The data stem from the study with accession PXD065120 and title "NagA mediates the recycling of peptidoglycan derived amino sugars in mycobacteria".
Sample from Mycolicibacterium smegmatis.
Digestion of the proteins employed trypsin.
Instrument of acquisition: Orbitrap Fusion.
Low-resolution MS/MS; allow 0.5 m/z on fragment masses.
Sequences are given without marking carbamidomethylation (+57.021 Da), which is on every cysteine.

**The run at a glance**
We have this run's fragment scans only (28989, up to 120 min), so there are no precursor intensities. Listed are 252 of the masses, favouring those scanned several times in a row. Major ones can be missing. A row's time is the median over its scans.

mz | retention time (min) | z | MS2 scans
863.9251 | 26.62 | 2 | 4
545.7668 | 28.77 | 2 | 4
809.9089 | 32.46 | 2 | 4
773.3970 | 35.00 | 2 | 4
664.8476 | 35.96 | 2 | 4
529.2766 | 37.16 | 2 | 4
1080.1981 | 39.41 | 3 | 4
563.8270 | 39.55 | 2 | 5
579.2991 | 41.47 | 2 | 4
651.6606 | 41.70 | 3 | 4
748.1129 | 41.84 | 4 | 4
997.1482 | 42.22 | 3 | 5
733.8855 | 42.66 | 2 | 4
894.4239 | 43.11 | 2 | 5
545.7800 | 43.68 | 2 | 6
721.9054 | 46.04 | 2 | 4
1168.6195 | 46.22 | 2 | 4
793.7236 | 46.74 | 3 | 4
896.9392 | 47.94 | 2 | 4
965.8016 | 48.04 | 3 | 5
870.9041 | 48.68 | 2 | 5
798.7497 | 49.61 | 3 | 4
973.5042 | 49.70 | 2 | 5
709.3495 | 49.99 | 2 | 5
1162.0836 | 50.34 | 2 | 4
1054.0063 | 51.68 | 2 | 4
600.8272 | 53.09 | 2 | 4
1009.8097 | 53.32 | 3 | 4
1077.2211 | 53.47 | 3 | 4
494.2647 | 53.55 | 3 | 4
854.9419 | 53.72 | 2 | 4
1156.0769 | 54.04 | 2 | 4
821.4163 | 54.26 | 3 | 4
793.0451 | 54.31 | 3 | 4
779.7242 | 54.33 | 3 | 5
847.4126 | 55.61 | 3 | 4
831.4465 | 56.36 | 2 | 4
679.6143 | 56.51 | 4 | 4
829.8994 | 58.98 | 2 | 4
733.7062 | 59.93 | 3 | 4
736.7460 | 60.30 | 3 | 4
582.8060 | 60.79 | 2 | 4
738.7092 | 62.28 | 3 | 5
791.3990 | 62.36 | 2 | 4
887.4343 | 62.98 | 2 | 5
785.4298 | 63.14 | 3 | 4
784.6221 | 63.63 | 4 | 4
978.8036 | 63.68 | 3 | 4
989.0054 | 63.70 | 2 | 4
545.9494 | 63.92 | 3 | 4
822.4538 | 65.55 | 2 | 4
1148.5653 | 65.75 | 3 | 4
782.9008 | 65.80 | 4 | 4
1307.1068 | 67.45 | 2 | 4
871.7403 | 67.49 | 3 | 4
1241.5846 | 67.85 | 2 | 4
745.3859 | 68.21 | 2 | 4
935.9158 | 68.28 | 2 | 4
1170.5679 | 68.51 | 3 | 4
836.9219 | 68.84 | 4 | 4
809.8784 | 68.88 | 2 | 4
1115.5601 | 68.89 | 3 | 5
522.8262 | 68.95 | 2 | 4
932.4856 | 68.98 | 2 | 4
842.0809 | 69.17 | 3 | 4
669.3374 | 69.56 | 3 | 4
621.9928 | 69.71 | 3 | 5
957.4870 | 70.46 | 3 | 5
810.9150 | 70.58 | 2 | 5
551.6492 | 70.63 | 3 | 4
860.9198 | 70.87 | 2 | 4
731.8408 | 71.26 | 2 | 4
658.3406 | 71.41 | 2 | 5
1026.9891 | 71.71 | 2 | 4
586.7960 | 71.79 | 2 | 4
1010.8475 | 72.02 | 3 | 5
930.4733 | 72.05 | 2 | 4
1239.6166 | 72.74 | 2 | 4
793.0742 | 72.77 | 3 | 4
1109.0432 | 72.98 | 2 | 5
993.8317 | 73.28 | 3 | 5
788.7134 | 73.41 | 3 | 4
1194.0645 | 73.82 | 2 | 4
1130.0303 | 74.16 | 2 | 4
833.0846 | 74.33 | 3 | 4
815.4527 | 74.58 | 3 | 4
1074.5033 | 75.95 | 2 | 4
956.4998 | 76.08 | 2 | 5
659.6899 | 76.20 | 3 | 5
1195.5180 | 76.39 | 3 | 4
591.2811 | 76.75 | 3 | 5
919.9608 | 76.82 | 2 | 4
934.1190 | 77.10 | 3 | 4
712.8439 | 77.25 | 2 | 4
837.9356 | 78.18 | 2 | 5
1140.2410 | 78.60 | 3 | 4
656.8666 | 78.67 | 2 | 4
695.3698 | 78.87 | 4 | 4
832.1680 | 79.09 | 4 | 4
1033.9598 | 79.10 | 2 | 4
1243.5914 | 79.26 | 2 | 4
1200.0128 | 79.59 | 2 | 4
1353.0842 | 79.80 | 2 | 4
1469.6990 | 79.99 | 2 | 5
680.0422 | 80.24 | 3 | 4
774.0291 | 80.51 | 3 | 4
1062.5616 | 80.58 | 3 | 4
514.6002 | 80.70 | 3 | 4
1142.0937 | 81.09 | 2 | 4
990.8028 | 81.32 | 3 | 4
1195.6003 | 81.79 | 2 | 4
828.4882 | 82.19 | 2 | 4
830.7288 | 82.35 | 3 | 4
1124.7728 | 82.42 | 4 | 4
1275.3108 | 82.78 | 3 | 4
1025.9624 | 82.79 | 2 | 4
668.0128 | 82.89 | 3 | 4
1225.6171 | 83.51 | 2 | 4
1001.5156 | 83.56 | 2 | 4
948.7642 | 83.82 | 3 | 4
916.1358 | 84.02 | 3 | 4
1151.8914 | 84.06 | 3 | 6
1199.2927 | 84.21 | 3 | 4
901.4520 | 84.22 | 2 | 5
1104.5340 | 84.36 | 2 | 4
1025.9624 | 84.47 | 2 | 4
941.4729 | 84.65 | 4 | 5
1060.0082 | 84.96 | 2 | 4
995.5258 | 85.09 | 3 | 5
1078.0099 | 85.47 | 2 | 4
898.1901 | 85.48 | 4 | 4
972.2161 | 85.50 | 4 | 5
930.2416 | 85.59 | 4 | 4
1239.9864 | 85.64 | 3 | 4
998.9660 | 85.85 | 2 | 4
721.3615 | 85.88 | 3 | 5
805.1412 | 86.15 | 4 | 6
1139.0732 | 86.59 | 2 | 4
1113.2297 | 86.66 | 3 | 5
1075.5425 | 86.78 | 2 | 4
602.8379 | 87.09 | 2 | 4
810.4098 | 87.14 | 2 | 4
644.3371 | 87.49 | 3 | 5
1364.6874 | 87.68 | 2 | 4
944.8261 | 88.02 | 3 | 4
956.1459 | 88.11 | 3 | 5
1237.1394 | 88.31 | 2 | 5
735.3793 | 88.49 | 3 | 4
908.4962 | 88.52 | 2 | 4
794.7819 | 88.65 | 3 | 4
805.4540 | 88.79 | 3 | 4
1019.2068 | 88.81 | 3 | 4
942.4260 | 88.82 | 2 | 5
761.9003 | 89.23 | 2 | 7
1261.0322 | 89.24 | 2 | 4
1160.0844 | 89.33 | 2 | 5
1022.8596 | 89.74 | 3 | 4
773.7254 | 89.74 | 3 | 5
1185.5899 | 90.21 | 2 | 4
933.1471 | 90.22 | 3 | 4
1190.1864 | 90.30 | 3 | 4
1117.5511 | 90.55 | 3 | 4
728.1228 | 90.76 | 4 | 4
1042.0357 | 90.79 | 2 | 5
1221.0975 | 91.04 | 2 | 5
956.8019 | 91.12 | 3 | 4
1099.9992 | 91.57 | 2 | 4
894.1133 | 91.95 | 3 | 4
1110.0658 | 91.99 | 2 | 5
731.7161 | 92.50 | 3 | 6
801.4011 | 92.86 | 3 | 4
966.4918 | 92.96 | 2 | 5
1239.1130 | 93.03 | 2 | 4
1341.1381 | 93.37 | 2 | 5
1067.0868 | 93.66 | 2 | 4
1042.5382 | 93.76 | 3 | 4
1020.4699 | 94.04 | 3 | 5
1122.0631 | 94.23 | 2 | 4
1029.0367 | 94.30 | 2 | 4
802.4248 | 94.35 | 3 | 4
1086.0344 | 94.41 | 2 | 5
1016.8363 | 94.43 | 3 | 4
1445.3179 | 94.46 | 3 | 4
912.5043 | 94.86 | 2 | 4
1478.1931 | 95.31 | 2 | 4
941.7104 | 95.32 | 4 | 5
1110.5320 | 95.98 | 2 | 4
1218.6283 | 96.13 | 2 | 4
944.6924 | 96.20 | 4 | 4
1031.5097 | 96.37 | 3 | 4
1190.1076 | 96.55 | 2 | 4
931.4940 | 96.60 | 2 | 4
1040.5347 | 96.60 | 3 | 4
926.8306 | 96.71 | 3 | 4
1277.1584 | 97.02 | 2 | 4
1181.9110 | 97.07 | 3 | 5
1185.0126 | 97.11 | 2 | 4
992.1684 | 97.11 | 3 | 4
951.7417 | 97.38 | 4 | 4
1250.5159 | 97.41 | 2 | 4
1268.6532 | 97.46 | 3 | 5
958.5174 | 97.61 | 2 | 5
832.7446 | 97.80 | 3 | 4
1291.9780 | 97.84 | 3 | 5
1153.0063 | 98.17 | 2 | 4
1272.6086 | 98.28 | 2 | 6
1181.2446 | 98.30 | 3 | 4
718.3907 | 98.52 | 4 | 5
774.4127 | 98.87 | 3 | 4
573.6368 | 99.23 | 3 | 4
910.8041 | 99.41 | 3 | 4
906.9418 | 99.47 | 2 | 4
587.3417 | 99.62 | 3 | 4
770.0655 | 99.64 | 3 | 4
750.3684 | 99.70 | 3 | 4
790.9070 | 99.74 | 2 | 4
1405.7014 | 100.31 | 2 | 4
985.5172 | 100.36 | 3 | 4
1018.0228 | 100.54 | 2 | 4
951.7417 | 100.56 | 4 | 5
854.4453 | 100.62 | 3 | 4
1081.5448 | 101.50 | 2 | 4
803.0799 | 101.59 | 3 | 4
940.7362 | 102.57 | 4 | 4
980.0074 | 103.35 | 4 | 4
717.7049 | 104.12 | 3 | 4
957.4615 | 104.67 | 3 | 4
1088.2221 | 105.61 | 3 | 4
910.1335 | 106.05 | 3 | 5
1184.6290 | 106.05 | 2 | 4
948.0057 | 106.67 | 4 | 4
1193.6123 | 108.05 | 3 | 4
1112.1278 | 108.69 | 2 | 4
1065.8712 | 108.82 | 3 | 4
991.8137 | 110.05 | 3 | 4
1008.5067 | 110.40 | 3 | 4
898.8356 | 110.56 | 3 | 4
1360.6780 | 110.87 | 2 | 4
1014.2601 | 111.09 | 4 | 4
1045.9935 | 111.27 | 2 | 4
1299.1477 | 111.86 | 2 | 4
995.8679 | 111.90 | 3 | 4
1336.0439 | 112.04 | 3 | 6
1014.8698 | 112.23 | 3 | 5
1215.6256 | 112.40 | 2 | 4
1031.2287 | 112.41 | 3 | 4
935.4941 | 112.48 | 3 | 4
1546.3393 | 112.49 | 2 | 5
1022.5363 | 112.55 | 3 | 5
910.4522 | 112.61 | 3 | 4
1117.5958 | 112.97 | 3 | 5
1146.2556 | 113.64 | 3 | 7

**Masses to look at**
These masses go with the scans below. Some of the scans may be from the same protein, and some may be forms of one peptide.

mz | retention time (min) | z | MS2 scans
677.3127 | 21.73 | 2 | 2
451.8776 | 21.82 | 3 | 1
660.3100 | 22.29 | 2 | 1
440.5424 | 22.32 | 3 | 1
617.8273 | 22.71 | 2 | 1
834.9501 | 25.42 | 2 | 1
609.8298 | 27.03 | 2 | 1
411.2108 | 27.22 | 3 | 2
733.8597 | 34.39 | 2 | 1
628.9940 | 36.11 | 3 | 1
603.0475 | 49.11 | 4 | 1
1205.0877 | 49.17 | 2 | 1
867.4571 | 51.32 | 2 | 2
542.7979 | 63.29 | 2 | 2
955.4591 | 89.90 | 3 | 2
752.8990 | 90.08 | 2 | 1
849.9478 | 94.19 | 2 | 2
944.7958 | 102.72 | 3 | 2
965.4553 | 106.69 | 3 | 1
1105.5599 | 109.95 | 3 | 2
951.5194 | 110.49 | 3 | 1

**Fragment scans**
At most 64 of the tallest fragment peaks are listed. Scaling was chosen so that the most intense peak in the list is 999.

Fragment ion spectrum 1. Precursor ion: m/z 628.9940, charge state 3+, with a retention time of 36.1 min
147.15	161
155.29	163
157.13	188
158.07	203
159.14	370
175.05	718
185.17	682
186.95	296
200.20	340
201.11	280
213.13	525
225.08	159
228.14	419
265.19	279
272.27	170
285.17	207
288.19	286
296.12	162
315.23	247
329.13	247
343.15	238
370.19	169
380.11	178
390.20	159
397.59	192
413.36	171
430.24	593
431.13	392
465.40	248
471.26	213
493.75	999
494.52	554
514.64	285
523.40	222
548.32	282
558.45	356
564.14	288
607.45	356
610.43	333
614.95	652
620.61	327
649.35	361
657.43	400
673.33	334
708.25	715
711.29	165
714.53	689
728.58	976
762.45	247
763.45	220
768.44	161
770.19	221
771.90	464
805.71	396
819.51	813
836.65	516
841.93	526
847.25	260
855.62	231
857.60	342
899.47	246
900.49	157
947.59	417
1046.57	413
Rank 1: GREQWIEGTRLEPGTR (0.99)
Protein: Orotate phosphoribosyltransferase (pyrE, I7GB03)
Fragment matches:
147.15	161	?
155.29	163	?
157.13	188	y1-H2O
158.07	203	?
159.14	370	imm. W
175.05	718	y1
185.17	682	?
186.95	296	?
200.20	340	?
201.11	280	?
213.13	525	?
225.08	159	?
228.14	419	?
265.19	279	?
272.27	170	?
285.17	207	?
288.19	286	?
296.12	162	?
315.23	247	a3 or y3-H2O
329.13	247	b5 2+
343.15	238	b3
370.19	169	?
380.11	178	?
390.20	159	?
397.59	192	?
413.36	171	?
430.24	593	y4
431.13	392	?
465.40	248	y8 2+
471.26	213	b4
493.75	999	y9 2+
494.52	554	?
514.64	285	?
523.40	222	?
548.32	282	?
558.45	356	y10 2+
564.14	288	?
607.45	356	b10 2+
610.43	333	?
614.95	652	y11 2+
620.61	327	?
649.35	361	?
657.43	400	b5
673.33	334	?
708.25	715	y12 2+
711.29	165	?
714.53	689	?
728.58	976	b12 2+
762.45	247	?
763.45	220	?
768.44	161	?
770.19	221	?
771.90	464	y13 2+
805.71	396	b14 2+
819.51	813	?
836.65	516	y14 2+
841.93	526	?
847.25	260	?
855.62	231	?
857.60	342	?
899.47	246	b7
900.49	157	b7 isotope
947.59	417	?
1046.57	413	?

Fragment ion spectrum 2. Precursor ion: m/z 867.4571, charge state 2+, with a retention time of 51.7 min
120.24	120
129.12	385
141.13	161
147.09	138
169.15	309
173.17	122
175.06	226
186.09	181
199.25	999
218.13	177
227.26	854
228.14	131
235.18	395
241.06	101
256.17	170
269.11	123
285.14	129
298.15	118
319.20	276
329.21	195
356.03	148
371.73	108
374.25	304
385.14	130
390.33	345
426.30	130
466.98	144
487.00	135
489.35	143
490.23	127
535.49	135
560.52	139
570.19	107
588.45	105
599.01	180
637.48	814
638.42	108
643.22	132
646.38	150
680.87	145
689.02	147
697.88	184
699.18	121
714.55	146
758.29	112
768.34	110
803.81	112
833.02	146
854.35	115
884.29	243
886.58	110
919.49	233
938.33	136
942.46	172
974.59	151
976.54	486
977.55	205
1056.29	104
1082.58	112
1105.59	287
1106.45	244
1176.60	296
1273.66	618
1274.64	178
Rank 1: IIFSPAEGGSNTAVATAK (0.99)
Protein: O-phosphoserine sulfhydrylase (cysM, A0R1X2)
Fragment matches:
120.24	120	imm. F
129.12	385	y1-H2O
141.13	161	?
147.09	138	y1
169.15	309	?
173.17	122	?
175.06	226	?
186.09	181	?
199.25	999	a2
218.13	177	y2
227.26	854	b2
228.14	131	?
235.18	395	?
241.06	101	?
256.17	170	?
269.11	123	?
285.14	129	?
298.15	118	?
319.20	276	y3
329.21	195	?
356.03	148	?
371.73	108	?
374.25	304	b3
385.14	130	?
390.33	345	y4
426.30	130	?
466.98	144	?
487.00	135	?
489.35	143	y5
490.23	127	?
535.49	135	?
560.52	139	?
570.19	107	?
588.45	105	?
599.01	180	?
637.48	814	y14 2+
638.42	108	?
643.22	132	?
646.38	150	?
680.87	145	y15 2+
689.02	147	?
697.88	184	?
699.18	121	?
714.55	146	?
758.29	112	?
768.34	110	?
803.81	112	?
833.02	146	?
854.35	115	?
884.29	243	?
886.58	110	?
919.49	233	y10
938.33	136	?
942.46	172	?
974.59	151	?
976.54	486	y11
977.55	205	y11 isotope
1056.29	104	?
1082.58	112	?
1105.59	287	y12
1106.45	244	y12 isotope
1176.60	296	y13
1273.66	618	y14
1274.64	178	y14 isotope

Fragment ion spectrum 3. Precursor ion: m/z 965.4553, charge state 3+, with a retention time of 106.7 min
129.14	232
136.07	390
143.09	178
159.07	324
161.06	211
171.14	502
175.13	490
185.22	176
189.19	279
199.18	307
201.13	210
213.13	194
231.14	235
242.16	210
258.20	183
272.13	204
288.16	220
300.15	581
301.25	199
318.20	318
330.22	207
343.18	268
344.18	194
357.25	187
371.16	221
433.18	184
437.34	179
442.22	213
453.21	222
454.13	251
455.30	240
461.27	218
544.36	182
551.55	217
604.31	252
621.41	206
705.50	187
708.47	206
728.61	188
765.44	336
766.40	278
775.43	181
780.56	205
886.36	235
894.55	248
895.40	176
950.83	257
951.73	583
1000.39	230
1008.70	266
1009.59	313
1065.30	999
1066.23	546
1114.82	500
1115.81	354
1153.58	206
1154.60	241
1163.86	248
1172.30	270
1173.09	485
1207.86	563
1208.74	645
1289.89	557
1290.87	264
Rank 1: TSEYADVLDMFRELAGTTEGSPSYVR (0.99)
Protein: RNA polymerase sigma-F factor (MSMEG_1804, A0QTD8)
Fragment matches:
129.14	232	?
136.07	390	imm. Y
143.09	178	?
159.07	324	?
161.06	211	a2
171.14	502	b2-H2O
175.13	490	y1
185.22	176	?
189.19	279	b2
199.18	307	?
201.13	210	?
213.13	194	?
231.14	235	?
242.16	210	?
258.20	183	?
272.13	204	?
288.16	220	?
300.15	581	b3-H2O
301.25	199	?
318.20	318	b3
330.22	207	?
343.18	268	?
344.18	194	?
357.25	187	?
371.16	221	?
433.18	184	?
437.34	179	y3
442.22	213	?
453.21	222	?
454.13	251	?
455.30	240	?
461.27	218	?
544.36	182	?
551.55	217	?
604.31	252	?
621.41	206	y5
705.50	187	?
708.47	206	y6
728.61	188	?
765.44	336	y7
766.40	278	?
775.43	181	?
780.56	205	?
886.36	235	?
894.55	248	y8
895.40	176	y8 isotope
950.83	257	b17 2+ or y17 2+
951.73	583	?
1000.39	230	?
1008.70	266	y18 2+
1009.59	313	?
1065.30	999	y19 2+
1066.23	546	?
1114.82	500	y20 2+
1115.81	354	?
1153.58	206	y11
1154.60	241	?
1163.86	248	?
1172.30	270	y21 2+
1173.09	485	?
1207.86	563	y22 2+
1208.74	645	?
1289.89	557	?
1290.87	264	?

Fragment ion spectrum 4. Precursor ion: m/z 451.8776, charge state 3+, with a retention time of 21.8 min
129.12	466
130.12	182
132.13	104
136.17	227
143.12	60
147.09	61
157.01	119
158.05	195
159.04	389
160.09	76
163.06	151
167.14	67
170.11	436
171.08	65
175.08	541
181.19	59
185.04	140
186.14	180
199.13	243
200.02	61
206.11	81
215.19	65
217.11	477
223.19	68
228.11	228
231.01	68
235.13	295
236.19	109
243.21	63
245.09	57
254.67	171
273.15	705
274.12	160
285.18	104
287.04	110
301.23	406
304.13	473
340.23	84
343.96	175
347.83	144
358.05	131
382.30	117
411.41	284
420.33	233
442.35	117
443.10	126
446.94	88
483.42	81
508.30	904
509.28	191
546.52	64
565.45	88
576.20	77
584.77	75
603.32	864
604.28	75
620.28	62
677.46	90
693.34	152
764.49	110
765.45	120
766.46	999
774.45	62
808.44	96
Rank 1: WDDEDGKPHVR (0.99)
Protein: O-phosphoserine sulfhydrylase (cysM, A0R1X2)
Fragment matches:
129.12	466	?
130.12	182	?
132.13	104	?
136.17	227	?
143.12	60	?
147.09	61	?
157.01	119	?
158.05	195	y1-NH3
159.04	389	imm. W
160.09	76	?
163.06	151	?
167.14	67	?
170.11	436	?
171.08	65	?
175.08	541	y1
181.19	59	?
185.04	140	?
186.14	180	?
199.13	243	?
200.02	61	?
206.11	81	y3 2+
215.19	65	?
217.11	477	?
223.19	68	?
228.11	228	?
231.01	68	?
235.13	295	?
236.19	109	?
243.21	63	?
245.09	57	?
254.67	171	y4 2+
273.15	705	?
274.12	160	y2 or a2
285.18	104	?
287.04	110	?
301.23	406	?
304.13	473	?
340.23	84	?
343.96	175	?
347.83	144	?
358.05	131	?
382.30	117	?
411.41	284	?
420.33	233	?
442.35	117	?
443.10	126	?
446.94	88	?
483.42	81	?
508.30	904	y4
509.28	191	y4 isotope
546.52	64	?
565.45	88	?
576.20	77	?
584.77	75	y10 2+
603.32	864	?
604.28	75	?
620.28	62	?
677.46	90	?
693.34	152	y6
764.49	110	?
765.45	120	?
766.46	999	?
774.45	62	?
808.44	96	y7

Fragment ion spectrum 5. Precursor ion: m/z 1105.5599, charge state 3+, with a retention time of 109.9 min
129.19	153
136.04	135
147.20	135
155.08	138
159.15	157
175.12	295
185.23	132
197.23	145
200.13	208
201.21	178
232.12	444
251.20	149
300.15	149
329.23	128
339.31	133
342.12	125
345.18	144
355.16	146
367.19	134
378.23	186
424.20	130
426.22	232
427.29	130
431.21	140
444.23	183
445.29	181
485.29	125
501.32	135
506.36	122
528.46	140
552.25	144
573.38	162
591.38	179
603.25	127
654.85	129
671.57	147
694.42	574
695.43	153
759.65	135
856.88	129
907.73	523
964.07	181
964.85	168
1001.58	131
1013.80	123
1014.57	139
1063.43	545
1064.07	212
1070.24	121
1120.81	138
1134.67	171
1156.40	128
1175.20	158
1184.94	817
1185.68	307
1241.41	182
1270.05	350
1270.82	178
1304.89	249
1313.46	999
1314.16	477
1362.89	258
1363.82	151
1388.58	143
Rank 1: AGAEDFVSGLGADVVLPLTDGWRDAVLAATDGR (0.99)
Protein: Oxidoreductase, zinc-binding dehydrogenase family protein (MSMEG_0097, A0QNM5)
Fragment matches:
129.19	153	b2
136.04	135	?
147.20	135	?
155.08	138	?
159.15	157	imm. W
175.12	295	y1
185.23	132	?
197.23	145	?
200.13	208	b3
201.21	178	?
232.12	444	y2
251.20	149	?
300.15	149	?
329.23	128	b4 or y3-H2O
339.31	133	?
342.12	125	?
345.18	144	?
355.16	146	?
367.19	134	?
378.23	186	?
424.20	130	?
426.22	232	b5-H2O
427.29	130	?
431.21	140	y4-NH3
444.23	183	b5
445.29	181	?
485.29	125	?
501.32	135	?
506.36	122	?
528.46	140	?
552.25	144	?
573.38	162	?
591.38	179	b6
603.25	127	?
654.85	129	?
671.57	147	?
694.42	574	y13 2+
695.43	153	?
759.65	135	?
856.88	129	?
907.73	523	y17 2+
964.07	181	y18 2+
964.85	168	?
1001.58	131	?
1013.80	123	y19 2+
1014.57	139	?
1063.43	545	y20 2+
1064.07	212	?
1070.24	121	?
1120.81	138	y21 2+
1134.67	171	?
1156.40	128	y22 2+
1175.20	158	?
1184.94	817	y23 2+
1185.68	307	?
1241.41	182	y24 2+
1270.05	350	y25 2+
1270.82	178	?
1304.89	249	?
1313.46	999	y26 2+
1314.16	477	?
1362.89	258	y27 2+
1363.82	151	?
1388.58	143	b15

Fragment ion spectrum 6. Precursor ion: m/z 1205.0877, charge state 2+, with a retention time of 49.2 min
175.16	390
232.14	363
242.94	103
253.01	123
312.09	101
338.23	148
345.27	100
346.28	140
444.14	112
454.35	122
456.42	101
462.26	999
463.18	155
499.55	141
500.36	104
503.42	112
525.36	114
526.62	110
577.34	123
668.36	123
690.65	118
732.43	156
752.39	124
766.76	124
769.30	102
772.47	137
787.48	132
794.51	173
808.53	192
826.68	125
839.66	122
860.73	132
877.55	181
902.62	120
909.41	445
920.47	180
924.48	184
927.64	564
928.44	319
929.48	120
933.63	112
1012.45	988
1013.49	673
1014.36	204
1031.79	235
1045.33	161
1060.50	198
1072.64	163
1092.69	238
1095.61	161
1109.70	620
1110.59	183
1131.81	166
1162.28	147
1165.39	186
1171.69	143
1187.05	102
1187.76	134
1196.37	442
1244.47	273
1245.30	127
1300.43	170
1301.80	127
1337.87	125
Rank 1: LASGQLSHDYIDGKYAIDTGER (0.90)
Protein: Orotate phosphoribosyltransferase (pyrE, I7GB03)
Fragment matches:
175.16	390	y1
232.14	363	?
242.94	103	?
253.01	123	?
312.09	101	?
338.23	148	?
345.27	100	?
346.28	140	?
444.14	112	?
454.35	122	?
456.42	101	?
462.26	999	y4
463.18	155	y4 isotope
499.55	141	?
500.36	104	?
503.42	112	?
525.36	114	?
526.62	110	?
577.34	123	y5
668.36	123	?
690.65	118	?
732.43	156	?
752.39	124	?
766.76	124	?
769.30	102	?
772.47	137	?
787.48	132	?
794.51	173	b8
808.53	192	y14 2+
826.68	125	?
839.66	122	?
860.73	132	?
877.55	181	?
902.62	120	?
909.41	445	b9
920.47	180	y16 2+
924.48	184	y8
927.64	564	?
928.44	319	?
929.48	120	?
933.63	112	?
1012.45	988	?
1013.49	673	?
1014.36	204	?
1031.79	235	?
1045.33	161	?
1060.50	198	?
1072.64	163	b10
1092.69	238	?
1095.61	161	?
1109.70	620	y10
1110.59	183	y10 isotope
1131.81	166	?
1162.28	147	?
1165.39	186	?
1171.69	143	?
1187.05	102	?
1187.76	134	?
1196.37	442	precursor-H2O 2+
1244.47	273	?
1245.30	127	?
1300.43	170	?
1301.80	127	?
1337.87	125	y12

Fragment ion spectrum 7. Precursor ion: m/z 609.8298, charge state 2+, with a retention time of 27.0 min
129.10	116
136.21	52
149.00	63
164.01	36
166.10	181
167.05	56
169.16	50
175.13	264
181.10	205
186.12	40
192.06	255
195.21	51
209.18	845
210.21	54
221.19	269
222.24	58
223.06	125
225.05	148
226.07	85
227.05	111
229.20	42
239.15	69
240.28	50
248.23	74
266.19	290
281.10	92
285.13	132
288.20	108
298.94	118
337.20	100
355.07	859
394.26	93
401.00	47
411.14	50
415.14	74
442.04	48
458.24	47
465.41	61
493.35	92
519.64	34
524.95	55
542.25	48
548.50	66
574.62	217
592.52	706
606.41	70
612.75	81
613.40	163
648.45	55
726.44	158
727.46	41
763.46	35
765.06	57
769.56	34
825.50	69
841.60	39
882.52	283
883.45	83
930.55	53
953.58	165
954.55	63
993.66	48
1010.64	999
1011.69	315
Rank 1: AHGAGVIAMVHR (0.99)
Protein: Oxidoreductase, zinc-binding dehydrogenase family protein (MSMEG_0097, A0QNM5)
Fragment matches:
129.10	116	?
136.21	52	?
149.00	63	?
164.01	36	?
166.10	181	?
167.05	56	?
169.16	50	?
175.13	264	y1
181.10	205	a2
186.12	40	?
192.06	255	?
195.21	51	?
209.18	845	b2
210.21	54	?
221.19	269	?
222.24	58	?
223.06	125	?
225.05	148	?
226.07	85	?
227.05	111	?
229.20	42	?
239.15	69	?
240.28	50	?
248.23	74	b3-H2O
266.19	290	b3
281.10	92	?
285.13	132	?
288.20	108	?
298.94	118	?
337.20	100	b4
355.07	859	?
394.26	93	b5
401.00	47	?
411.14	50	?
415.14	74	?
442.04	48	?
458.24	47	?
465.41	61	?
493.35	92	b6
519.64	34	?
524.95	55	?
542.25	48	y4
548.50	66	?
574.62	217	y11 2+
592.52	706	?
606.41	70	b7
612.75	81	?
613.40	163	y5
648.45	55	?
726.44	158	y6
727.46	41	y6 isotope
763.46	35	?
765.06	57	?
769.56	34	?
825.50	69	y7
841.60	39	?
882.52	283	y8
883.45	83	y8 isotope
930.55	53	?
953.58	165	y9
954.55	63	y9 isotope
993.66	48	y10-NH3
1010.64	999	y10
1011.69	315	y10 isotope

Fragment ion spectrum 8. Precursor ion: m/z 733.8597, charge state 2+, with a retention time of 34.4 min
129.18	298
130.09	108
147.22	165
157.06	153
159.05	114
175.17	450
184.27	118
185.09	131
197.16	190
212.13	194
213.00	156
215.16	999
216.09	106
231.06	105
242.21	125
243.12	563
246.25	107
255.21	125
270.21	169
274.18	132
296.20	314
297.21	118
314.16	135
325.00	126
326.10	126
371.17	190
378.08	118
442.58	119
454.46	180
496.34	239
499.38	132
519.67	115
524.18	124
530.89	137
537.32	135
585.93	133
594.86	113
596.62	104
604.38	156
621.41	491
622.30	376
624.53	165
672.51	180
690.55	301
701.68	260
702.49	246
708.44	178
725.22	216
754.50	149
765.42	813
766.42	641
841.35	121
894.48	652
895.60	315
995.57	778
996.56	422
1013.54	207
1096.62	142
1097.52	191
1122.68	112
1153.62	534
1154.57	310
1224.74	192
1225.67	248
Against scan 3, this peptide measures about 1427.64 Da lighter. The peaks in common include that scan's y1, y5, y6, y7, y8 and y11.
Rank 1: ELAGTTEGSPSYVR (0.99)
Protein: RNA polymerase sigma-F factor (MSMEG_1804, A0QTD8)
Fragment matches:
129.18	298	?
130.09	108	?
147.22	165	?
157.06	153	?
159.05	114	?
175.17	450	y1
184.27	118	?
185.09	131	?
197.16	190	?
212.13	194	?
213.00	156	?
215.16	999	a2
216.09	106	?
231.06	105	?
242.21	125	?
243.12	563	b2
246.25	107	?
255.21	125	?
270.21	169	?
274.18	132	y2
296.20	314	b3-H2O
297.21	118	?
314.16	135	b3
325.00	126	?
326.10	126	?
371.17	190	b4
378.08	118	?
442.58	119	?
454.46	180	?
496.34	239	?
499.38	132	?
519.67	115	?
524.18	124	?
530.89	137	?
537.32	135	?
585.93	133	?
594.86	113	?
596.62	104	?
604.38	156	y5-NH3
621.41	491	y5
622.30	376	?
624.53	165	?
672.51	180	?
690.55	301	?
701.68	260	?
702.49	246	?
708.44	178	y6
725.22	216	precursor-H2O 2+
754.50	149	?
765.42	813	y7
766.42	641	?
841.35	121	?
894.48	652	y8
895.60	315	y8 isotope
995.57	778	y9
996.56	422	y9 isotope
1013.54	207	?
1096.62	142	y10
1097.52	191	?
1122.68	112	?
1153.62	534	y11
1154.57	310	y11 isotope
1224.74	192	y12
1225.67	248	?

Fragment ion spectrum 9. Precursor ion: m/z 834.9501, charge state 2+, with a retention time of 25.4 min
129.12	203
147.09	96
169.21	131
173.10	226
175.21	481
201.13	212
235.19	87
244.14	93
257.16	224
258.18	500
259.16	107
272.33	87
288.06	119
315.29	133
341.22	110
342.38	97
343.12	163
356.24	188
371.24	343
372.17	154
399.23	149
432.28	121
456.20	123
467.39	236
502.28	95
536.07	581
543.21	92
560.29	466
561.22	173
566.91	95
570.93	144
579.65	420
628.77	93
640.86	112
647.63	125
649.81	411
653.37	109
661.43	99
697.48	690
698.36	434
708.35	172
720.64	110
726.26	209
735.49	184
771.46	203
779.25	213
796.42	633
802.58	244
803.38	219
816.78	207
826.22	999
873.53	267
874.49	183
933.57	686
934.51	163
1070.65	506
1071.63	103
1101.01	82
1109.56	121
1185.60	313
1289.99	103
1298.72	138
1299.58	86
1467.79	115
Rank 1: TVGLIDHHVHGASAVR (0.99)
Protein: Amidohydrolase 2 (MSMEG_0362, A0QPD7)
Fragment matches:
129.12	203	?
147.09	96	?
169.21	131	?
173.10	226	a2
175.21	481	y1
201.13	212	b2
235.19	87	?
244.14	93	?
257.16	224	y2-NH3
258.18	500	b3
259.16	107	?
272.33	87	?
288.06	119	?
315.29	133	?
341.22	110	?
342.38	97	?
343.12	163	?
356.24	188	?
371.24	343	b4
372.17	154	?
399.23	149	?
432.28	121	y4
456.20	123	?
467.39	236	y9 2+
502.28	95	?
536.07	581	y10 2+
543.21	92	?
560.29	466	y6
561.22	173	y6 isotope
566.91	95	?
570.93	144	?
579.65	420	?
628.77	93	?
640.86	112	?
647.63	125	?
649.81	411	y12 2+
653.37	109	?
661.43	99	?
697.48	690	y7
698.36	434	?
708.35	172	a7
720.64	110	?
726.26	209	?
735.49	184	?
771.46	203	?
779.25	213	?
796.42	633	y8
802.58	244	?
803.38	219	?
816.78	207	?
826.22	999	precursor-H2O 2+
873.53	267	b8
874.49	183	b8 isotope
933.57	686	y9
934.51	163	y9 isotope
1070.65	506	y10
1071.63	103	y10 isotope
1101.01	82	?
1109.56	121	b10
1185.60	313	y11
1289.99	103	?
1298.72	138	y12
1299.58	86	y12 isotope
1467.79	115	?

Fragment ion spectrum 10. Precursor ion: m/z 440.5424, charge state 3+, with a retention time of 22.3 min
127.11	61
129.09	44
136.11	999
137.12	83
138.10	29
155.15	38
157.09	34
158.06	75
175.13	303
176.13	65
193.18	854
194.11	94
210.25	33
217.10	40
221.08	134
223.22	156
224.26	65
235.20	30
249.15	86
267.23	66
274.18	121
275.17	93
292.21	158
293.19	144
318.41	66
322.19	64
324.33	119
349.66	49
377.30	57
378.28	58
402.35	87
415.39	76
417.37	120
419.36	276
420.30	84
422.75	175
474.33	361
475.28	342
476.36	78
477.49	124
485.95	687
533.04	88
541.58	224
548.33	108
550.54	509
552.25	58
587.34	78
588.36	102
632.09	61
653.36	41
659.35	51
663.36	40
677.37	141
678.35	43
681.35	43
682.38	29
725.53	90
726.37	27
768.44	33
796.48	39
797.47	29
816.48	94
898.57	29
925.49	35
Rank 1: GYEHREEPFR (0.99)
Protein: Orotate phosphoribosyltransferase (pyrE, I7GB03)
Fragment matches:
127.11	61	?
129.09	44	?
136.11	999	imm. Y
137.12	83	?
138.10	29	?
155.15	38	?
157.09	34	?
158.06	75	?
175.13	303	y1
176.13	65	?
193.18	854	a2
194.11	94	?
210.25	33	y3 2+
217.10	40	?
221.08	134	b2
223.22	156	?
224.26	65	?
235.20	30	?
249.15	86	?
267.23	66	?
274.18	121	?
275.17	93	?
292.21	158	?
293.19	144	?
318.41	66	?
322.19	64	?
324.33	119	y7 3+
349.66	49	?
377.30	57	?
378.28	58	?
402.35	87	y3-NH3
415.39	76	?
417.37	120	y6 2+
419.36	276	y3
420.30	84	y3 isotope
422.75	175	?
474.33	361	?
475.28	342	?
476.36	78	?
477.49	124	?
485.95	687	y7 2+
533.04	88	?
541.58	224	?
548.33	108	y4
550.54	509	y8 2+
552.25	58	?
587.34	78	?
588.36	102	?
632.09	61	?
653.36	41	?
659.35	51	y5-H2O
663.36	40	?
677.37	141	y5
678.35	43	y5 isotope
681.35	43	?
682.38	29	?
725.53	90	?
726.37	27	?
768.44	33	?
796.48	39	?
797.47	29	?
816.48	94	y6-NH3
898.57	29	?
925.49	35	?

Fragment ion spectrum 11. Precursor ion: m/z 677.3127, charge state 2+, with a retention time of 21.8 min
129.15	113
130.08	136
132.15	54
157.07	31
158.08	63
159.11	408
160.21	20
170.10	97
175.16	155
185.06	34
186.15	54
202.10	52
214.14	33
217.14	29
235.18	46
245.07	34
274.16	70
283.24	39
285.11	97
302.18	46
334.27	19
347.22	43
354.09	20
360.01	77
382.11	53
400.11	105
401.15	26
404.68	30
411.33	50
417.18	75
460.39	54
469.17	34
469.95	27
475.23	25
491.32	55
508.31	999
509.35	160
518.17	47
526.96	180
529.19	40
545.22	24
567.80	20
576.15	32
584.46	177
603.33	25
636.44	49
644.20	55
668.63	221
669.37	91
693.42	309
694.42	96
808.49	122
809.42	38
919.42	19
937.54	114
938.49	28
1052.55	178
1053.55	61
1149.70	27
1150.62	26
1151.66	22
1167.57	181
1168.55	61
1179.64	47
Same neutral mass as scan 4, in a different charge state and at about the same time. Recurring here: that scan's y1, y4, y6, y7 and y10 2+.
Rank 1: WDDEDGKPHVR (0.99)
Protein: O-phosphoserine sulfhydrylase (cysM, A0R1X2)
Fragment matches:
129.15	113	?
130.08	136	?
132.15	54	?
157.07	31	y1-H2O
158.08	63	y1-NH3
159.11	408	?
160.21	20	?
170.10	97	?
175.16	155	y1
185.06	34	?
186.15	54	?
202.10	52	?
214.14	33	?
217.14	29	?
235.18	46	?
245.07	34	?
274.16	70	?
283.24	39	?
285.11	97	b2-NH3
302.18	46	b2
334.27	19	?
347.22	43	y6 2+
354.09	20	?
360.01	77	?
382.11	53	?
400.11	105	b3-NH3
401.15	26	b3-NH3 isotope
404.68	30	?
411.33	50	y3
417.18	75	b3
460.39	54	?
469.17	34	?
469.95	27	?
475.23	25	?
491.32	55	y4-NH3
508.31	999	y4
509.35	160	y4 isotope
518.17	47	a4
526.96	180	y9 2+
529.19	40	b4-NH3
545.22	24	?
567.80	20	?
576.15	32	?
584.46	177	y10 2+
603.33	25	?
636.44	49	y5
644.20	55	?
668.63	221	precursor-H2O 2+
669.37	91	?
693.42	309	y6
694.42	96	y6 isotope
808.49	122	y7
809.42	38	y7 isotope
919.42	19	y8-H2O
937.54	114	y8
938.49	28	y8 isotope
1052.55	178	y9
1053.55	61	y9 isotope
1149.70	27	?
1150.62	26	?
1151.66	22	?
1167.57	181	y10
1168.55	61	y10 isotope
1179.64	47	b10

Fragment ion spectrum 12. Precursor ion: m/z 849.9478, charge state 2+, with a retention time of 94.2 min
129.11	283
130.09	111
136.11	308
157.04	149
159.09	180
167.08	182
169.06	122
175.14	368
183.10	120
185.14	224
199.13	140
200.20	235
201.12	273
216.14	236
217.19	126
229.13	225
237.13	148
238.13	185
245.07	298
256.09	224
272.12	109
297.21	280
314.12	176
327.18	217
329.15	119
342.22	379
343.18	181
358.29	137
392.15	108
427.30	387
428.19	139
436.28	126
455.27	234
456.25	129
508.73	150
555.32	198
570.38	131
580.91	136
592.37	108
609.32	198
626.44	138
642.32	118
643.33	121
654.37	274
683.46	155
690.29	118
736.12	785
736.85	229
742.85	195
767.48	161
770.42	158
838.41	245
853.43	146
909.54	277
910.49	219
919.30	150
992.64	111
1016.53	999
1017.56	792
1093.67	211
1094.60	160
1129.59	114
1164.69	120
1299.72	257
Rank 1: LDPPFIPGMEVAGTVR (0.90)
Protein: Oxidoreductase, zinc-binding dehydrogenase family protein (MSMEG_0097, A0QNM5)
Fragment matches:
129.11	283	?
130.09	111	?
136.11	308	?
157.04	149	y1-H2O
159.09	180	?
167.08	182	?
169.06	122	?
175.14	368	y1
183.10	120	?
185.14	224	?
199.13	140	?
200.20	235	?
201.12	273	a2
216.14	236	?
217.19	126	?
229.13	225	b2
237.13	148	?
238.13	185	?
245.07	298	?
256.09	224	y2-H2O
272.12	109	?
297.21	280	?
314.12	176	?
327.18	217	?
329.15	119	?
342.22	379	?
343.18	181	?
358.29	137	y3-NH3
392.15	108	?
427.30	387	?
428.19	139	?
436.28	126	?
455.27	234	?
456.25	129	?
508.73	150	y10 2+
555.32	198	?
570.38	131	b5
580.91	136	?
592.37	108	?
609.32	198	?
626.44	138	?
642.32	118	?
643.33	121	?
654.37	274	?
683.46	155	b6
690.29	118	?
736.12	785	y14 2+
736.85	229	?
742.85	195	?
767.48	161	?
770.42	158	?
838.41	245	?
853.43	146	?
909.54	277	?
910.49	219	?
919.30	150	y9
992.64	111	?
1016.53	999	y10
1017.56	792	y10 isotope
1093.67	211	?
1094.60	160	?
1129.59	114	y11
1164.69	120	?
1299.72	257	?

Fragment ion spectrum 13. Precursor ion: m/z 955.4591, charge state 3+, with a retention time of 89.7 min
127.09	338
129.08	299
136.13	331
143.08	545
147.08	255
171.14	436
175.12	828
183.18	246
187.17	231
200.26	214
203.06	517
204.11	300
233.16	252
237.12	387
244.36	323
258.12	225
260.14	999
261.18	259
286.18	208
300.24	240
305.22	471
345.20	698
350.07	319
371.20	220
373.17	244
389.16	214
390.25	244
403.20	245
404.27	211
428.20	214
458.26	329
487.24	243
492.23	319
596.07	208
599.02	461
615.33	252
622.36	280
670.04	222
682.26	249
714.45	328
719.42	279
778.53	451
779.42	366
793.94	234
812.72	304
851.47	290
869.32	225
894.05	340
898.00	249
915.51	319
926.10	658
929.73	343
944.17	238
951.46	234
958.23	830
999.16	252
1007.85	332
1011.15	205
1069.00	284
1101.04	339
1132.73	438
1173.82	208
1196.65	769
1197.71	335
Rank 1: AMGIEYDAVGGLTM(+15.99)GADPLAHGVAM(+15.99)VTGK (0.99)
Protein: Orotate phosphoribosyltransferase (pyrE, I7GB03)
Fragment matches:
127.09	338	?
129.08	299	y1-H2O
136.13	331	imm. Y
143.08	545	?
147.08	255	y1
171.14	436	?
175.12	828	a2
183.18	246	?
187.17	231	y2-NH3 or b4 2+
200.26	214	?
203.06	517	b2
204.11	300	?
233.16	252	?
237.12	387	?
244.36	323	?
258.12	225	?
260.14	999	b3
261.18	259	?
286.18	208	?
300.24	240	?
305.22	471	y3
345.20	698	?
350.07	319	?
371.20	220	?
373.17	244	b4
389.16	214	?
390.25	244	?
403.20	245	?
404.27	211	y4
428.20	214	?
458.26	329	y9 2+
487.24	243	?
492.23	319	?
596.07	208	?
599.02	461	y12 2+
615.33	252	?
622.36	280	y6
670.04	222	?
682.26	249	?
714.45	328	?
719.42	279	?
778.53	451	y8
779.42	366	?
793.94	234	y16 2+
812.72	304	?
851.47	290	b8
869.32	225	y26 3+
894.05	340	?
898.00	249	?
915.51	319	y9
926.10	658	?
929.73	343	y19 2+
944.17	238	?
951.46	234	?
958.23	830	y20 2+
999.16	252	?
1007.85	332	y21 2+
1011.15	205	?
1069.00	284	?
1101.04	339	y23 2+
1132.73	438	?
1173.82	208	?
1196.65	769	y12
1197.71	335	y12 isotope

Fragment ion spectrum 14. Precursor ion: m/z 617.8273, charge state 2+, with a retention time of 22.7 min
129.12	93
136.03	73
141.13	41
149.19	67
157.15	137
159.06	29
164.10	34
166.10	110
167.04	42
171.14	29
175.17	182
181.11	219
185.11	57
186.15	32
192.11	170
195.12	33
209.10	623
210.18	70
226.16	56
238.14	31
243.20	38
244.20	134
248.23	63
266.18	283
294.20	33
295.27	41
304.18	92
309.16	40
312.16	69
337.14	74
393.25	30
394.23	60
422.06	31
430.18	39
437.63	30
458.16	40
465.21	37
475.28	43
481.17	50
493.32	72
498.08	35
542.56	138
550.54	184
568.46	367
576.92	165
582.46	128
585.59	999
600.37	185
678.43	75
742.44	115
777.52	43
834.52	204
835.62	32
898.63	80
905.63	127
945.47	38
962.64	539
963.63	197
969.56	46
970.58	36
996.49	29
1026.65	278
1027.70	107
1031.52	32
Relative to scan 7, the neutral mass is about 16.00 Da heavier. Shared peaks include scan 7's b2, b3, b4, b6 and y1. Moved by the same mass, divided by the ion's charge: scan 7's y6 to 742.44, y8 to 898.63, y9 to 969.56, y10 to 1026.65, y11 2+ to 582.46.
Rank 1: AHGAGVIAM(+15.99)VHR (0.99)
Protein: Oxidoreductase, zinc-binding dehydrogenase family protein (MSMEG_0097, A0QNM5)
Fragment matches:
129.12	93	?
136.03	73	?
141.13	41	?
149.19	67	?
157.15	137	y1-H2O
159.06	29	?
164.10	34	?
166.10	110	?
167.04	42	?
171.14	29	?
175.17	182	y1
181.11	219	a2
185.11	57	?
186.15	32	?
192.11	170	b2-NH3
195.12	33	?
209.10	623	b2
210.18	70	?
226.16	56	?
238.14	31	a3
243.20	38	?
244.20	134	?
248.23	63	b3-H2O
266.18	283	b3
294.20	33	y2-H2O
295.27	41	y2-NH3
304.18	92	?
309.16	40	a4
312.16	69	y2
337.14	74	b4
393.25	30	y3-H2O
394.23	60	?
422.06	31	?
430.18	39	?
437.63	30	?
458.16	40	?
465.21	37	?
475.28	43	b6-H2O
481.17	50	?
493.32	72	b6
498.08	35	?
542.56	138	?
550.54	184	?
568.46	367	?
576.92	165	?
582.46	128	y11 2+
585.59	999	?
600.37	185	?
678.43	75	?
742.44	115	y6
777.52	43	?
834.52	204	?
835.62	32	?
898.63	80	y8
905.63	127	?
945.47	38	?
962.64	539	?
963.63	197	?
969.56	46	y9
970.58	36	y9 isotope
996.49	29	?
1026.65	278	y10
1027.70	107	y10 isotope
1031.52	32	?

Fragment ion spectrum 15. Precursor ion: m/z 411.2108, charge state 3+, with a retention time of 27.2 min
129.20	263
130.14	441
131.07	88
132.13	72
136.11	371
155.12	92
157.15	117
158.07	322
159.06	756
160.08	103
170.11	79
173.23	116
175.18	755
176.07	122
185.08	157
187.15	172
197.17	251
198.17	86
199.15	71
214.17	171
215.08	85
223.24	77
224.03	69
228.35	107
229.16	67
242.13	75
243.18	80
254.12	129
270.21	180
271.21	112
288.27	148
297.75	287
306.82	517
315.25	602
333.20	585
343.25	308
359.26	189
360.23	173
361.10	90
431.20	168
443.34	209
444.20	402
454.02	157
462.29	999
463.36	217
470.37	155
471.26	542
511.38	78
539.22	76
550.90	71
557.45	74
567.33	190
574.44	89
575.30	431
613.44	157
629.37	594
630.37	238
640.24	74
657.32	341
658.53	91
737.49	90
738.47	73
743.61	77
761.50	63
Against scan 1, this peptide measures about 653.35 Da lighter. The peaks in common include scan 1's b3, b4, b5 and y1. Shifted by that mass, divided by the ion's charge: scan 1's y11 2+ to 288.27 (y5 2+ here).
Rank 1: GREQWIEGTR (0.99)
Protein: Orotate phosphoribosyltransferase (pyrE, I7GB03)
Fragment matches:
129.20	263	?
130.14	441	?
131.07	88	?
132.13	72	?
136.11	371	?
155.12	92	?
157.15	117	y1-H2O
158.07	322	?
159.06	756	imm. W
160.08	103	?
170.11	79	?
173.23	116	?
175.18	755	y1
176.07	122	?
185.08	157	?
187.15	172	?
197.17	251	b2-NH3
198.17	86	?
199.15	71	?
214.17	171	b2
215.08	85	?
223.24	77	?
224.03	69	?
228.35	107	?
229.16	67	?
242.13	75	?
243.18	80	?
254.12	129	?
270.21	180	?
271.21	112	?
288.27	148	y5 2+
297.75	287	?
306.82	517	?
315.25	602	a3
333.20	585	y3
343.25	308	b3
359.26	189	?
360.23	173	?
361.10	90	?
431.20	168	?
443.34	209	?
444.20	402	?
454.02	157	?
462.29	999	y4
463.36	217	y4 isotope
470.37	155	?
471.26	542	b4
511.38	78	?
539.22	76	?
550.90	71	?
557.45	74	?
567.33	190	?
574.44	89	?
575.30	431	y5
613.44	157	?
629.37	594	?
630.37	238	?
640.24	74	?
657.32	341	b5
658.53	91	?
737.49	90	?
738.47	73	?
743.61	77	?
761.50	63	y6

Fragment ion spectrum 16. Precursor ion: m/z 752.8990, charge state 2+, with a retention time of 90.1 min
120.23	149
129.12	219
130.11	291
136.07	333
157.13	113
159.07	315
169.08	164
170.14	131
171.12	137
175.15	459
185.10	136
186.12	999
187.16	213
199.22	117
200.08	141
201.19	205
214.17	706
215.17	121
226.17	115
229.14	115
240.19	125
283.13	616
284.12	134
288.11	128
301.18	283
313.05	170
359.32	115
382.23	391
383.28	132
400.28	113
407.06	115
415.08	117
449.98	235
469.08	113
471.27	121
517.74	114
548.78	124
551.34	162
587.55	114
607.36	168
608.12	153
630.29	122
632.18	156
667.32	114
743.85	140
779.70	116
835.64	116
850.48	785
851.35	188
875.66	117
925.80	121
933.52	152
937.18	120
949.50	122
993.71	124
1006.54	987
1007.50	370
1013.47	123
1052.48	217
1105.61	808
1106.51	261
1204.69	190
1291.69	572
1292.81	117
Rank 1: NVSVVGVGWGEFVR (0.99)
Protein: Oxidoreductase, zinc-binding dehydrogenase family protein (MSMEG_0097, A0QNM5)
Fragment matches:
120.23	149	imm. F
129.12	219	?
130.11	291	?
136.07	333	?
157.13	113	y1-H2O
159.07	315	imm. W
169.08	164	?
170.14	131	?
171.12	137	?
175.15	459	y1
185.10	136	?
186.12	999	a2
187.16	213	?
199.22	117	?
200.08	141	?
201.19	205	?
214.17	706	b2
215.17	121	?
226.17	115	?
229.14	115	?
240.19	125	?
283.13	616	b3-H2O
284.12	134	?
288.11	128	?
301.18	283	b3
313.05	170	?
359.32	115	?
382.23	391	b4-H2O
383.28	132	?
400.28	113	b4
407.06	115	?
415.08	117	?
449.98	235	?
469.08	113	?
471.27	121	a5
517.74	114	?
548.78	124	?
551.34	162	?
587.55	114	?
607.36	168	y5
608.12	153	?
630.29	122	?
632.18	156	?
667.32	114	?
743.85	140	precursor-H2O 2+
779.70	116	?
835.64	116	?
850.48	785	y7
851.35	188	y7 isotope
875.66	117	?
925.80	121	?
933.52	152	?
937.18	120	?
949.50	122	y8
993.71	124	?
1006.54	987	y9
1007.50	370	y9 isotope
1013.47	123	?
1052.48	217	?
1105.61	808	y10
1106.51	261	y10 isotope
1204.69	190	y11
1291.69	572	y12
1292.81	117	y12 isotope

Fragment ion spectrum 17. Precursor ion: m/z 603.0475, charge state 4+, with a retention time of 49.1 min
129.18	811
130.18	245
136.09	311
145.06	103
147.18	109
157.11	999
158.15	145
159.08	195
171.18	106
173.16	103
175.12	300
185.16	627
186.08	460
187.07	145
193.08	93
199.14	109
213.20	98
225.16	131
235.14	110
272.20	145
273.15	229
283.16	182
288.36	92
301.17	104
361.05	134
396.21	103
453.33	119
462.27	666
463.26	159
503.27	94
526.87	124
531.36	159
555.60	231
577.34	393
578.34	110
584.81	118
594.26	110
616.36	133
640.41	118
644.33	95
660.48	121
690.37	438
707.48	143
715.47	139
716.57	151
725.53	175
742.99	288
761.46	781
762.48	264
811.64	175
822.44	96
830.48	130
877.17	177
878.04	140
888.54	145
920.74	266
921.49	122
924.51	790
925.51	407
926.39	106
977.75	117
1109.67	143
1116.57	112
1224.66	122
Same neutral mass as scan 6, at another charge and at about the same time. Recurring here: scan 6's y1, y4, y5, y8, y10 and y16 2+.
Rank 1: LASGQLSHDYIDGKYAIDTGER (0.99)
Protein: Orotate phosphoribosyltransferase (pyrE, I7GB03)
Fragment matches:
129.18	811	?
130.18	245	?
136.09	311	imm. Y
145.06	103	?
147.18	109	?
157.11	999	y1-H2O or a2
158.15	145	?
159.08	195	?
171.18	106	?
173.16	103	?
175.12	300	y1
185.16	627	b2
186.08	460	?
187.07	145	?
193.08	93	?
199.14	109	?
213.20	98	?
225.16	131	?
235.14	110	?
272.20	145	b3
273.15	229	?
283.16	182	?
288.36	92	?
301.17	104	a4
361.05	134	?
396.21	103	?
453.33	119	?
462.27	666	y4
463.26	159	y4 isotope
503.27	94	?
526.87	124	y9 2+
531.36	159	?
555.60	231	?
577.34	393	y5
578.34	110	y5 isotope
584.81	118	?
594.26	110	?
616.36	133	?
640.41	118	b7-NH3
644.33	95	?
660.48	121	y12-H2O 2+
690.37	438	y6
707.48	143	?
715.47	139	?
716.57	151	?
725.53	175	?
742.99	288	?
761.46	781	y7
762.48	264	y7 isotope
811.64	175	?
822.44	96	?
830.48	130	?
877.17	177	y15 2+
878.04	140	?
888.54	145	?
920.74	266	y16 2+
921.49	122	?
924.51	790	y8
925.51	407	y8 isotope
926.39	106	?
977.75	117	?
1109.67	143	y10
1116.57	112	?
1224.66	122	y11

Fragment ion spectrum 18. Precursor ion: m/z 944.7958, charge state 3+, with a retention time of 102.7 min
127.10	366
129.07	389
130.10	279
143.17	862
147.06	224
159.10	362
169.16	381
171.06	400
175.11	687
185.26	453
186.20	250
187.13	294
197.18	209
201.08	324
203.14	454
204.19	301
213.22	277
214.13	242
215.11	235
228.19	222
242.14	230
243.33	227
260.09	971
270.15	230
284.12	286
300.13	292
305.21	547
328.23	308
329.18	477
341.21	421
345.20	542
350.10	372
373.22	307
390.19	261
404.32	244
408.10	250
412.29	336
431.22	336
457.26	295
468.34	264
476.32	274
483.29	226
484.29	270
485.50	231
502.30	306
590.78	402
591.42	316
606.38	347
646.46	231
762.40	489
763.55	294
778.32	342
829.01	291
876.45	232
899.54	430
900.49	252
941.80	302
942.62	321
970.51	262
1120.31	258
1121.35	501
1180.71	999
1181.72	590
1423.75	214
Against scan 13, the neutral mass is about 31.99 Da lighter. The peaks in common include that scan's b2, b3, b4, y1, y3 and y4. Shifted by that mass, divided by the ion's charge: scan 13's y16 2+ to 778.32, y20 2+ to 941.80.
Rank 1: AMGIEYDAVGGLTMGADPLAHGVAMVTGK (0.99)
Protein: Orotate phosphoribosyltransferase (pyrE, I7GB03)
Fragment matches:
127.10	366	?
129.07	389	y1-H2O
130.10	279	?
143.17	862	?
147.06	224	y1
159.10	362	?
169.16	381	?
171.06	400	?
175.11	687	a2
185.26	453	?
186.20	250	?
187.13	294	y2-NH3 or b4 2+
197.18	209	?
201.08	324	?
203.14	454	b2
204.19	301	y2
213.22	277	?
214.13	242	?
215.11	235	?
228.19	222	?
242.14	230	b3-H2O
243.33	227	?
260.09	971	b3
270.15	230	?
284.12	286	?
300.13	292	?
305.21	547	y3
328.23	308	?
329.18	477	?
341.21	421	?
345.20	542	?
350.10	372	?
373.22	307	b4
390.19	261	?
404.32	244	y4
408.10	250	?
412.29	336	?
431.22	336	?
457.26	295	?
468.34	264	?
476.32	274	?
483.29	226	?
484.29	270	b5-H2O
485.50	231	?
502.30	306	b5
590.78	402	?
591.42	316	?
606.38	347	y6
646.46	231	?
762.40	489	y8
763.55	294	y8 isotope
778.32	342	y16 2+
829.01	291	?
876.45	232	?
899.54	430	y9
900.49	252	y9 isotope
941.80	302	y20 2+
942.62	321	?
970.51	262	y10
1120.31	258	?
1121.35	501	?
1180.71	999	y12
1181.72	590	y12 isotope
1423.75	214	y15

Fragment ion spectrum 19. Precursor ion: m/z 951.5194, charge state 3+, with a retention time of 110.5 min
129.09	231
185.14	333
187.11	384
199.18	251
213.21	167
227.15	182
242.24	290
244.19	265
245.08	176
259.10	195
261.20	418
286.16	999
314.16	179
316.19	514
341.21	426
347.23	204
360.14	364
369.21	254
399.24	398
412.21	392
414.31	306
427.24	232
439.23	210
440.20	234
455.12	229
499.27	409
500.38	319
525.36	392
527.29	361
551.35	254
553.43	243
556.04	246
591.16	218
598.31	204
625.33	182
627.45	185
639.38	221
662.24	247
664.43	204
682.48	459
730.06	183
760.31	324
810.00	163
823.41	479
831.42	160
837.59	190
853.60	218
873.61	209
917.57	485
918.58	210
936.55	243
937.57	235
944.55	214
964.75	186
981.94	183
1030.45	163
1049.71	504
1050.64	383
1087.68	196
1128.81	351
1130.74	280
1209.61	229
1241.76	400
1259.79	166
Rank 1: DGLLQPGATILEPTSGNTGISLAMAALLK (0.90)
Protein: O-phosphoserine sulfhydrylase (cysM, A0R1X2)
Fragment matches:
129.09	231	y1-H2O
185.14	333	?
187.11	384	y3 2+
199.18	251	?
213.21	167	?
227.15	182	?
242.24	290	y2-H2O
244.19	265	?
245.08	176	?
259.10	195	?
261.20	418	?
286.16	999	b3
314.16	179	?
316.19	514	?
341.21	426	?
347.23	204	?
360.14	364	?
369.21	254	?
399.24	398	b4
412.21	392	?
414.31	306	?
427.24	232	y4-NH3 or b9 2+
439.23	210	?
440.20	234	?
455.12	229	?
499.27	409	?
500.38	319	?
525.36	392	?
527.29	361	b5
551.35	254	?
553.43	243	?
556.04	246	?
591.16	218	?
598.31	204	?
625.33	182	?
627.45	185	?
639.38	221	?
662.24	247	?
664.43	204	b7-NH3
682.48	459	?
730.06	183	?
760.31	324	?
810.00	163	?
823.41	479	y17 2+
831.42	160	?
837.59	190	?
853.60	218	b9
873.61	209	?
917.57	485	y9
918.58	210	y9 isotope
936.55	243	?
937.57	235	?
944.55	214	?
964.75	186	?
981.94	183	?
1030.45	163	y10
1049.71	504	?
1050.64	383	?
1087.68	196	y11
1128.81	351	?
1130.74	280	?
1209.61	229	?
1241.76	400	?
1259.79	166	?

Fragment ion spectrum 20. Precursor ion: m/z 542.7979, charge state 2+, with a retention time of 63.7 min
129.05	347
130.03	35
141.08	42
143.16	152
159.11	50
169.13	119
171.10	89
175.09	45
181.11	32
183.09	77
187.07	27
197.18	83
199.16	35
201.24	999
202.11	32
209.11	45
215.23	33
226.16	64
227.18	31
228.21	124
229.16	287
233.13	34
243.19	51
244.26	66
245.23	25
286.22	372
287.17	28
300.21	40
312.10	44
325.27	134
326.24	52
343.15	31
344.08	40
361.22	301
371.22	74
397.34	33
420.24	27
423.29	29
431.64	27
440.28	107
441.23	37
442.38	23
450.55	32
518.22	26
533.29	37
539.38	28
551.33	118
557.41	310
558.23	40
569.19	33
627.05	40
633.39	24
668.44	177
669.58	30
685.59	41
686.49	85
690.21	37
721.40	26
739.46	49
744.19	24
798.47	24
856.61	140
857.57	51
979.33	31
Rank 1: DLGIEPVKDV (0.99)
Protein: Orotate phosphoribosyltransferase (pyrE, I7GB03)
Fragment matches:
129.05	347	?
130.03	35	?
141.08	42	?
143.16	152	?
159.11	50	?
169.13	119	?
171.10	89	?
175.09	45	?
181.11	32	?
183.09	77	?
187.07	27	?
197.18	83	?
199.16	35	?
201.24	999	a2
202.11	32	?
209.11	45	?
215.23	33	y2-H2O
226.16	64	?
227.18	31	?
228.21	124	?
229.16	287	b2
233.13	34	y2
243.19	51	?
244.26	66	?
245.23	25	?
286.22	372	b3
287.17	28	?
300.21	40	?
312.10	44	?
325.27	134	?
326.24	52	?
343.15	31	?
344.08	40	?
361.22	301	y3
371.22	74	a4
397.34	33	?
420.24	27	?
423.29	29	?
431.64	27	?
440.28	107	?
441.23	37	?
442.38	23	?
450.55	32	?
518.22	26	?
533.29	37	?
539.38	28	y5-H2O
551.33	118	?
557.41	310	y5
558.23	40	y5 isotope
569.19	33	?
627.05	40	?
633.39	24	?
668.44	177	y6-H2O
669.58	30	y6-H2O isotope
685.59	41	?
686.49	85	y6
690.21	37	?
721.40	26	?
739.46	49	?
744.19	24	?
798.47	24	?
856.61	140	y8
857.57	51	y8 isotope
979.33	31	?

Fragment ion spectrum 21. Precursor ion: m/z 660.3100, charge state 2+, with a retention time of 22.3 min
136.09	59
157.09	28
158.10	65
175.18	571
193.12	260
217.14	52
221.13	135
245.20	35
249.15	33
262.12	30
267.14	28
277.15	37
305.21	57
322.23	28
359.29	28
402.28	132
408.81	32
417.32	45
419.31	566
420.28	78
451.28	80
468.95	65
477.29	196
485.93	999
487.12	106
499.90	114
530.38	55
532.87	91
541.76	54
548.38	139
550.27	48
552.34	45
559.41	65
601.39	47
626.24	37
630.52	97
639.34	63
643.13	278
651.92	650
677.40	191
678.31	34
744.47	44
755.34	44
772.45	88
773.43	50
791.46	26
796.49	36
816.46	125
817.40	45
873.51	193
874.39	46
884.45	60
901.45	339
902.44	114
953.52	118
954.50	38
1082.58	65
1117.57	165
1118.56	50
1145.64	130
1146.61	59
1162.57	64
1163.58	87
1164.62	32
Same neutral mass as scan 10, at another charge and at about the same time. Recurring here: scan 10's b2, y1, y3, y4, y5, y6 2+ and y7 2+.
Rank 1: GYEHREEPFR (0.99)
Protein: Orotate phosphoribosyltransferase (pyrE, I7GB03)
Fragment matches:
136.09	59	imm. Y
157.09	28	y1-H2O
158.10	65	y1-NH3
175.18	571	y1
193.12	260	a2
217.14	52	?
221.13	135	b2
245.20	35	?
249.15	33	?
262.12	30	?
267.14	28	?
277.15	37	?
305.21	57	y2-NH3
322.23	28	?
359.29	28	?
402.28	132	y3-NH3
408.81	32	?
417.32	45	y6 2+
419.31	566	y3
420.28	78	y3 isotope
451.28	80	?
468.95	65	?
477.29	196	?
485.93	999	y7 2+
487.12	106	?
499.90	114	b8 2+
530.38	55	y4-H2O
532.87	91	?
541.76	54	?
548.38	139	y4
550.27	48	?
552.34	45	?
559.41	65	?
601.39	47	?
626.24	37	b5-NH3
630.52	97	?
639.34	63	?
643.13	278	?
651.92	650	?
677.40	191	y5
678.31	34	y5 isotope
744.47	44	a6
755.34	44	b6-NH3
772.45	88	b6
773.43	50	b6 isotope
791.46	26	?
796.49	36	?
816.46	125	y6-NH3
817.40	45	y6-NH3 isotope
873.51	193	a7
874.39	46	?
884.45	60	b7-NH3
901.45	339	b7
902.44	114	b7 isotope
953.52	118	y7-NH3
954.50	38	y7-NH3 isotope
1082.58	65	y8-NH3
1117.57	165	a9
1118.56	50	?
1145.64	130	b9
1146.61	59	b9 isotope
1162.57	64	?
1163.58	87	?
1164.62	32	?

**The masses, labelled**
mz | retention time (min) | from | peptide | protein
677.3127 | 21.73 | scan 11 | WDDEDGKPHVR | cysM
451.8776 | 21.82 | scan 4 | WDDEDGKPHVR | cysM
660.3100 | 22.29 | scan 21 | GYEHREEPFR | pyrE
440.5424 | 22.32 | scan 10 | GYEHREEPFR | pyrE
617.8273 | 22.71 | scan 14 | AHGAGVIAM(+15.99)VHR | Oxidoreductase, zinc-binding dehydrogenase family protein (A0QNM5)
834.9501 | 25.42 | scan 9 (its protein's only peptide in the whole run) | TVGLIDHHVHGASAVR | Amidohydrolase 2 (A0QPD7) (rests on one peptide)
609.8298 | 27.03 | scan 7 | AHGAGVIAMVHR | Oxidoreductase, zinc-binding dehydrogenase family protein (A0QNM5)
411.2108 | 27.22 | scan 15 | GREQWIEGTR | pyrE
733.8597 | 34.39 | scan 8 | ELAGTTEGSPSYVR | RNA polymerase sigma-F factor (A0QTD8)
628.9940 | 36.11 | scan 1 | GREQWIEGTRLEPGTR | pyrE
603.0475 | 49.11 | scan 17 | LASGQLSHDYIDGKYAIDTGER | pyrE
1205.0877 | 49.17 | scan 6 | LASGQLSHDYIDGKYAIDTGER | pyrE
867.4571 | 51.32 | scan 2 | IIFSPAEGGSNTAVATAK | cysM
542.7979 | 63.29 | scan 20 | DLGIEPVKDV | pyrE
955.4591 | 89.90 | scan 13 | AMGIEYDAVGGLTM(+15.99)GADPLAHGVAM(+15.99)VTGK | pyrE
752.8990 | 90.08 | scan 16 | NVSVVGVGWGEFVR | Oxidoreductase, zinc-binding dehydrogenase family protein (A0QNM5)
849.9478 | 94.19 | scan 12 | LDPPFIPGMEVAGTVR | Oxidoreductase, zinc-binding dehydrogenase family protein (A0QNM5)
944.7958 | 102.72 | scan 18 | AMGIEYDAVGGLTMGADPLAHGVAMVTGK | pyrE
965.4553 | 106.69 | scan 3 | TSEYADVLDMFRELAGTTEGSPSYVR | RNA polymerase sigma-F factor (A0QTD8)
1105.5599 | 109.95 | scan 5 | AGAEDFVSGLGADVVLPLTDGWRDAVLAATDGR | Oxidoreductase, zinc-binding dehydrogenase family protein (A0QNM5)
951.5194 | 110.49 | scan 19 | DGLLQPGATILEPTSGNTGISLAMAALLK | cysM

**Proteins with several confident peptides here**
- Scans 1, 6, 10, 13, 15, 17, 18, 20 and 21: 6 peptides of Orotate phosphoribosyltransferase (pyrE, I7GB03). These scans cover residues 22-53, 67-95, 108-123 and 183-192 of its 192 residues.
- Scans 2, 4, 11 and 19: 3 peptides of O-phosphoserine sulfhydrylase (cysM, A0R1X2). These scans cover residues 26-36, 65-93 and 120-137 of its 323 residues.
- Scans 3 and 8: 2 peptides of RNA polymerase sigma-F factor (MSMEG_1804, A0QTD8). These scans cover residues 2-27 of its 250 residues.
- Scans 5, 7, 12, 14 and 16: 4 peptides of Oxidoreductase, zinc-binding dehydrogenase family protein (MSMEG_0097, A0QNM5). These scans cover residues 54-69, 160-204 and 254-267 of its 321 residues.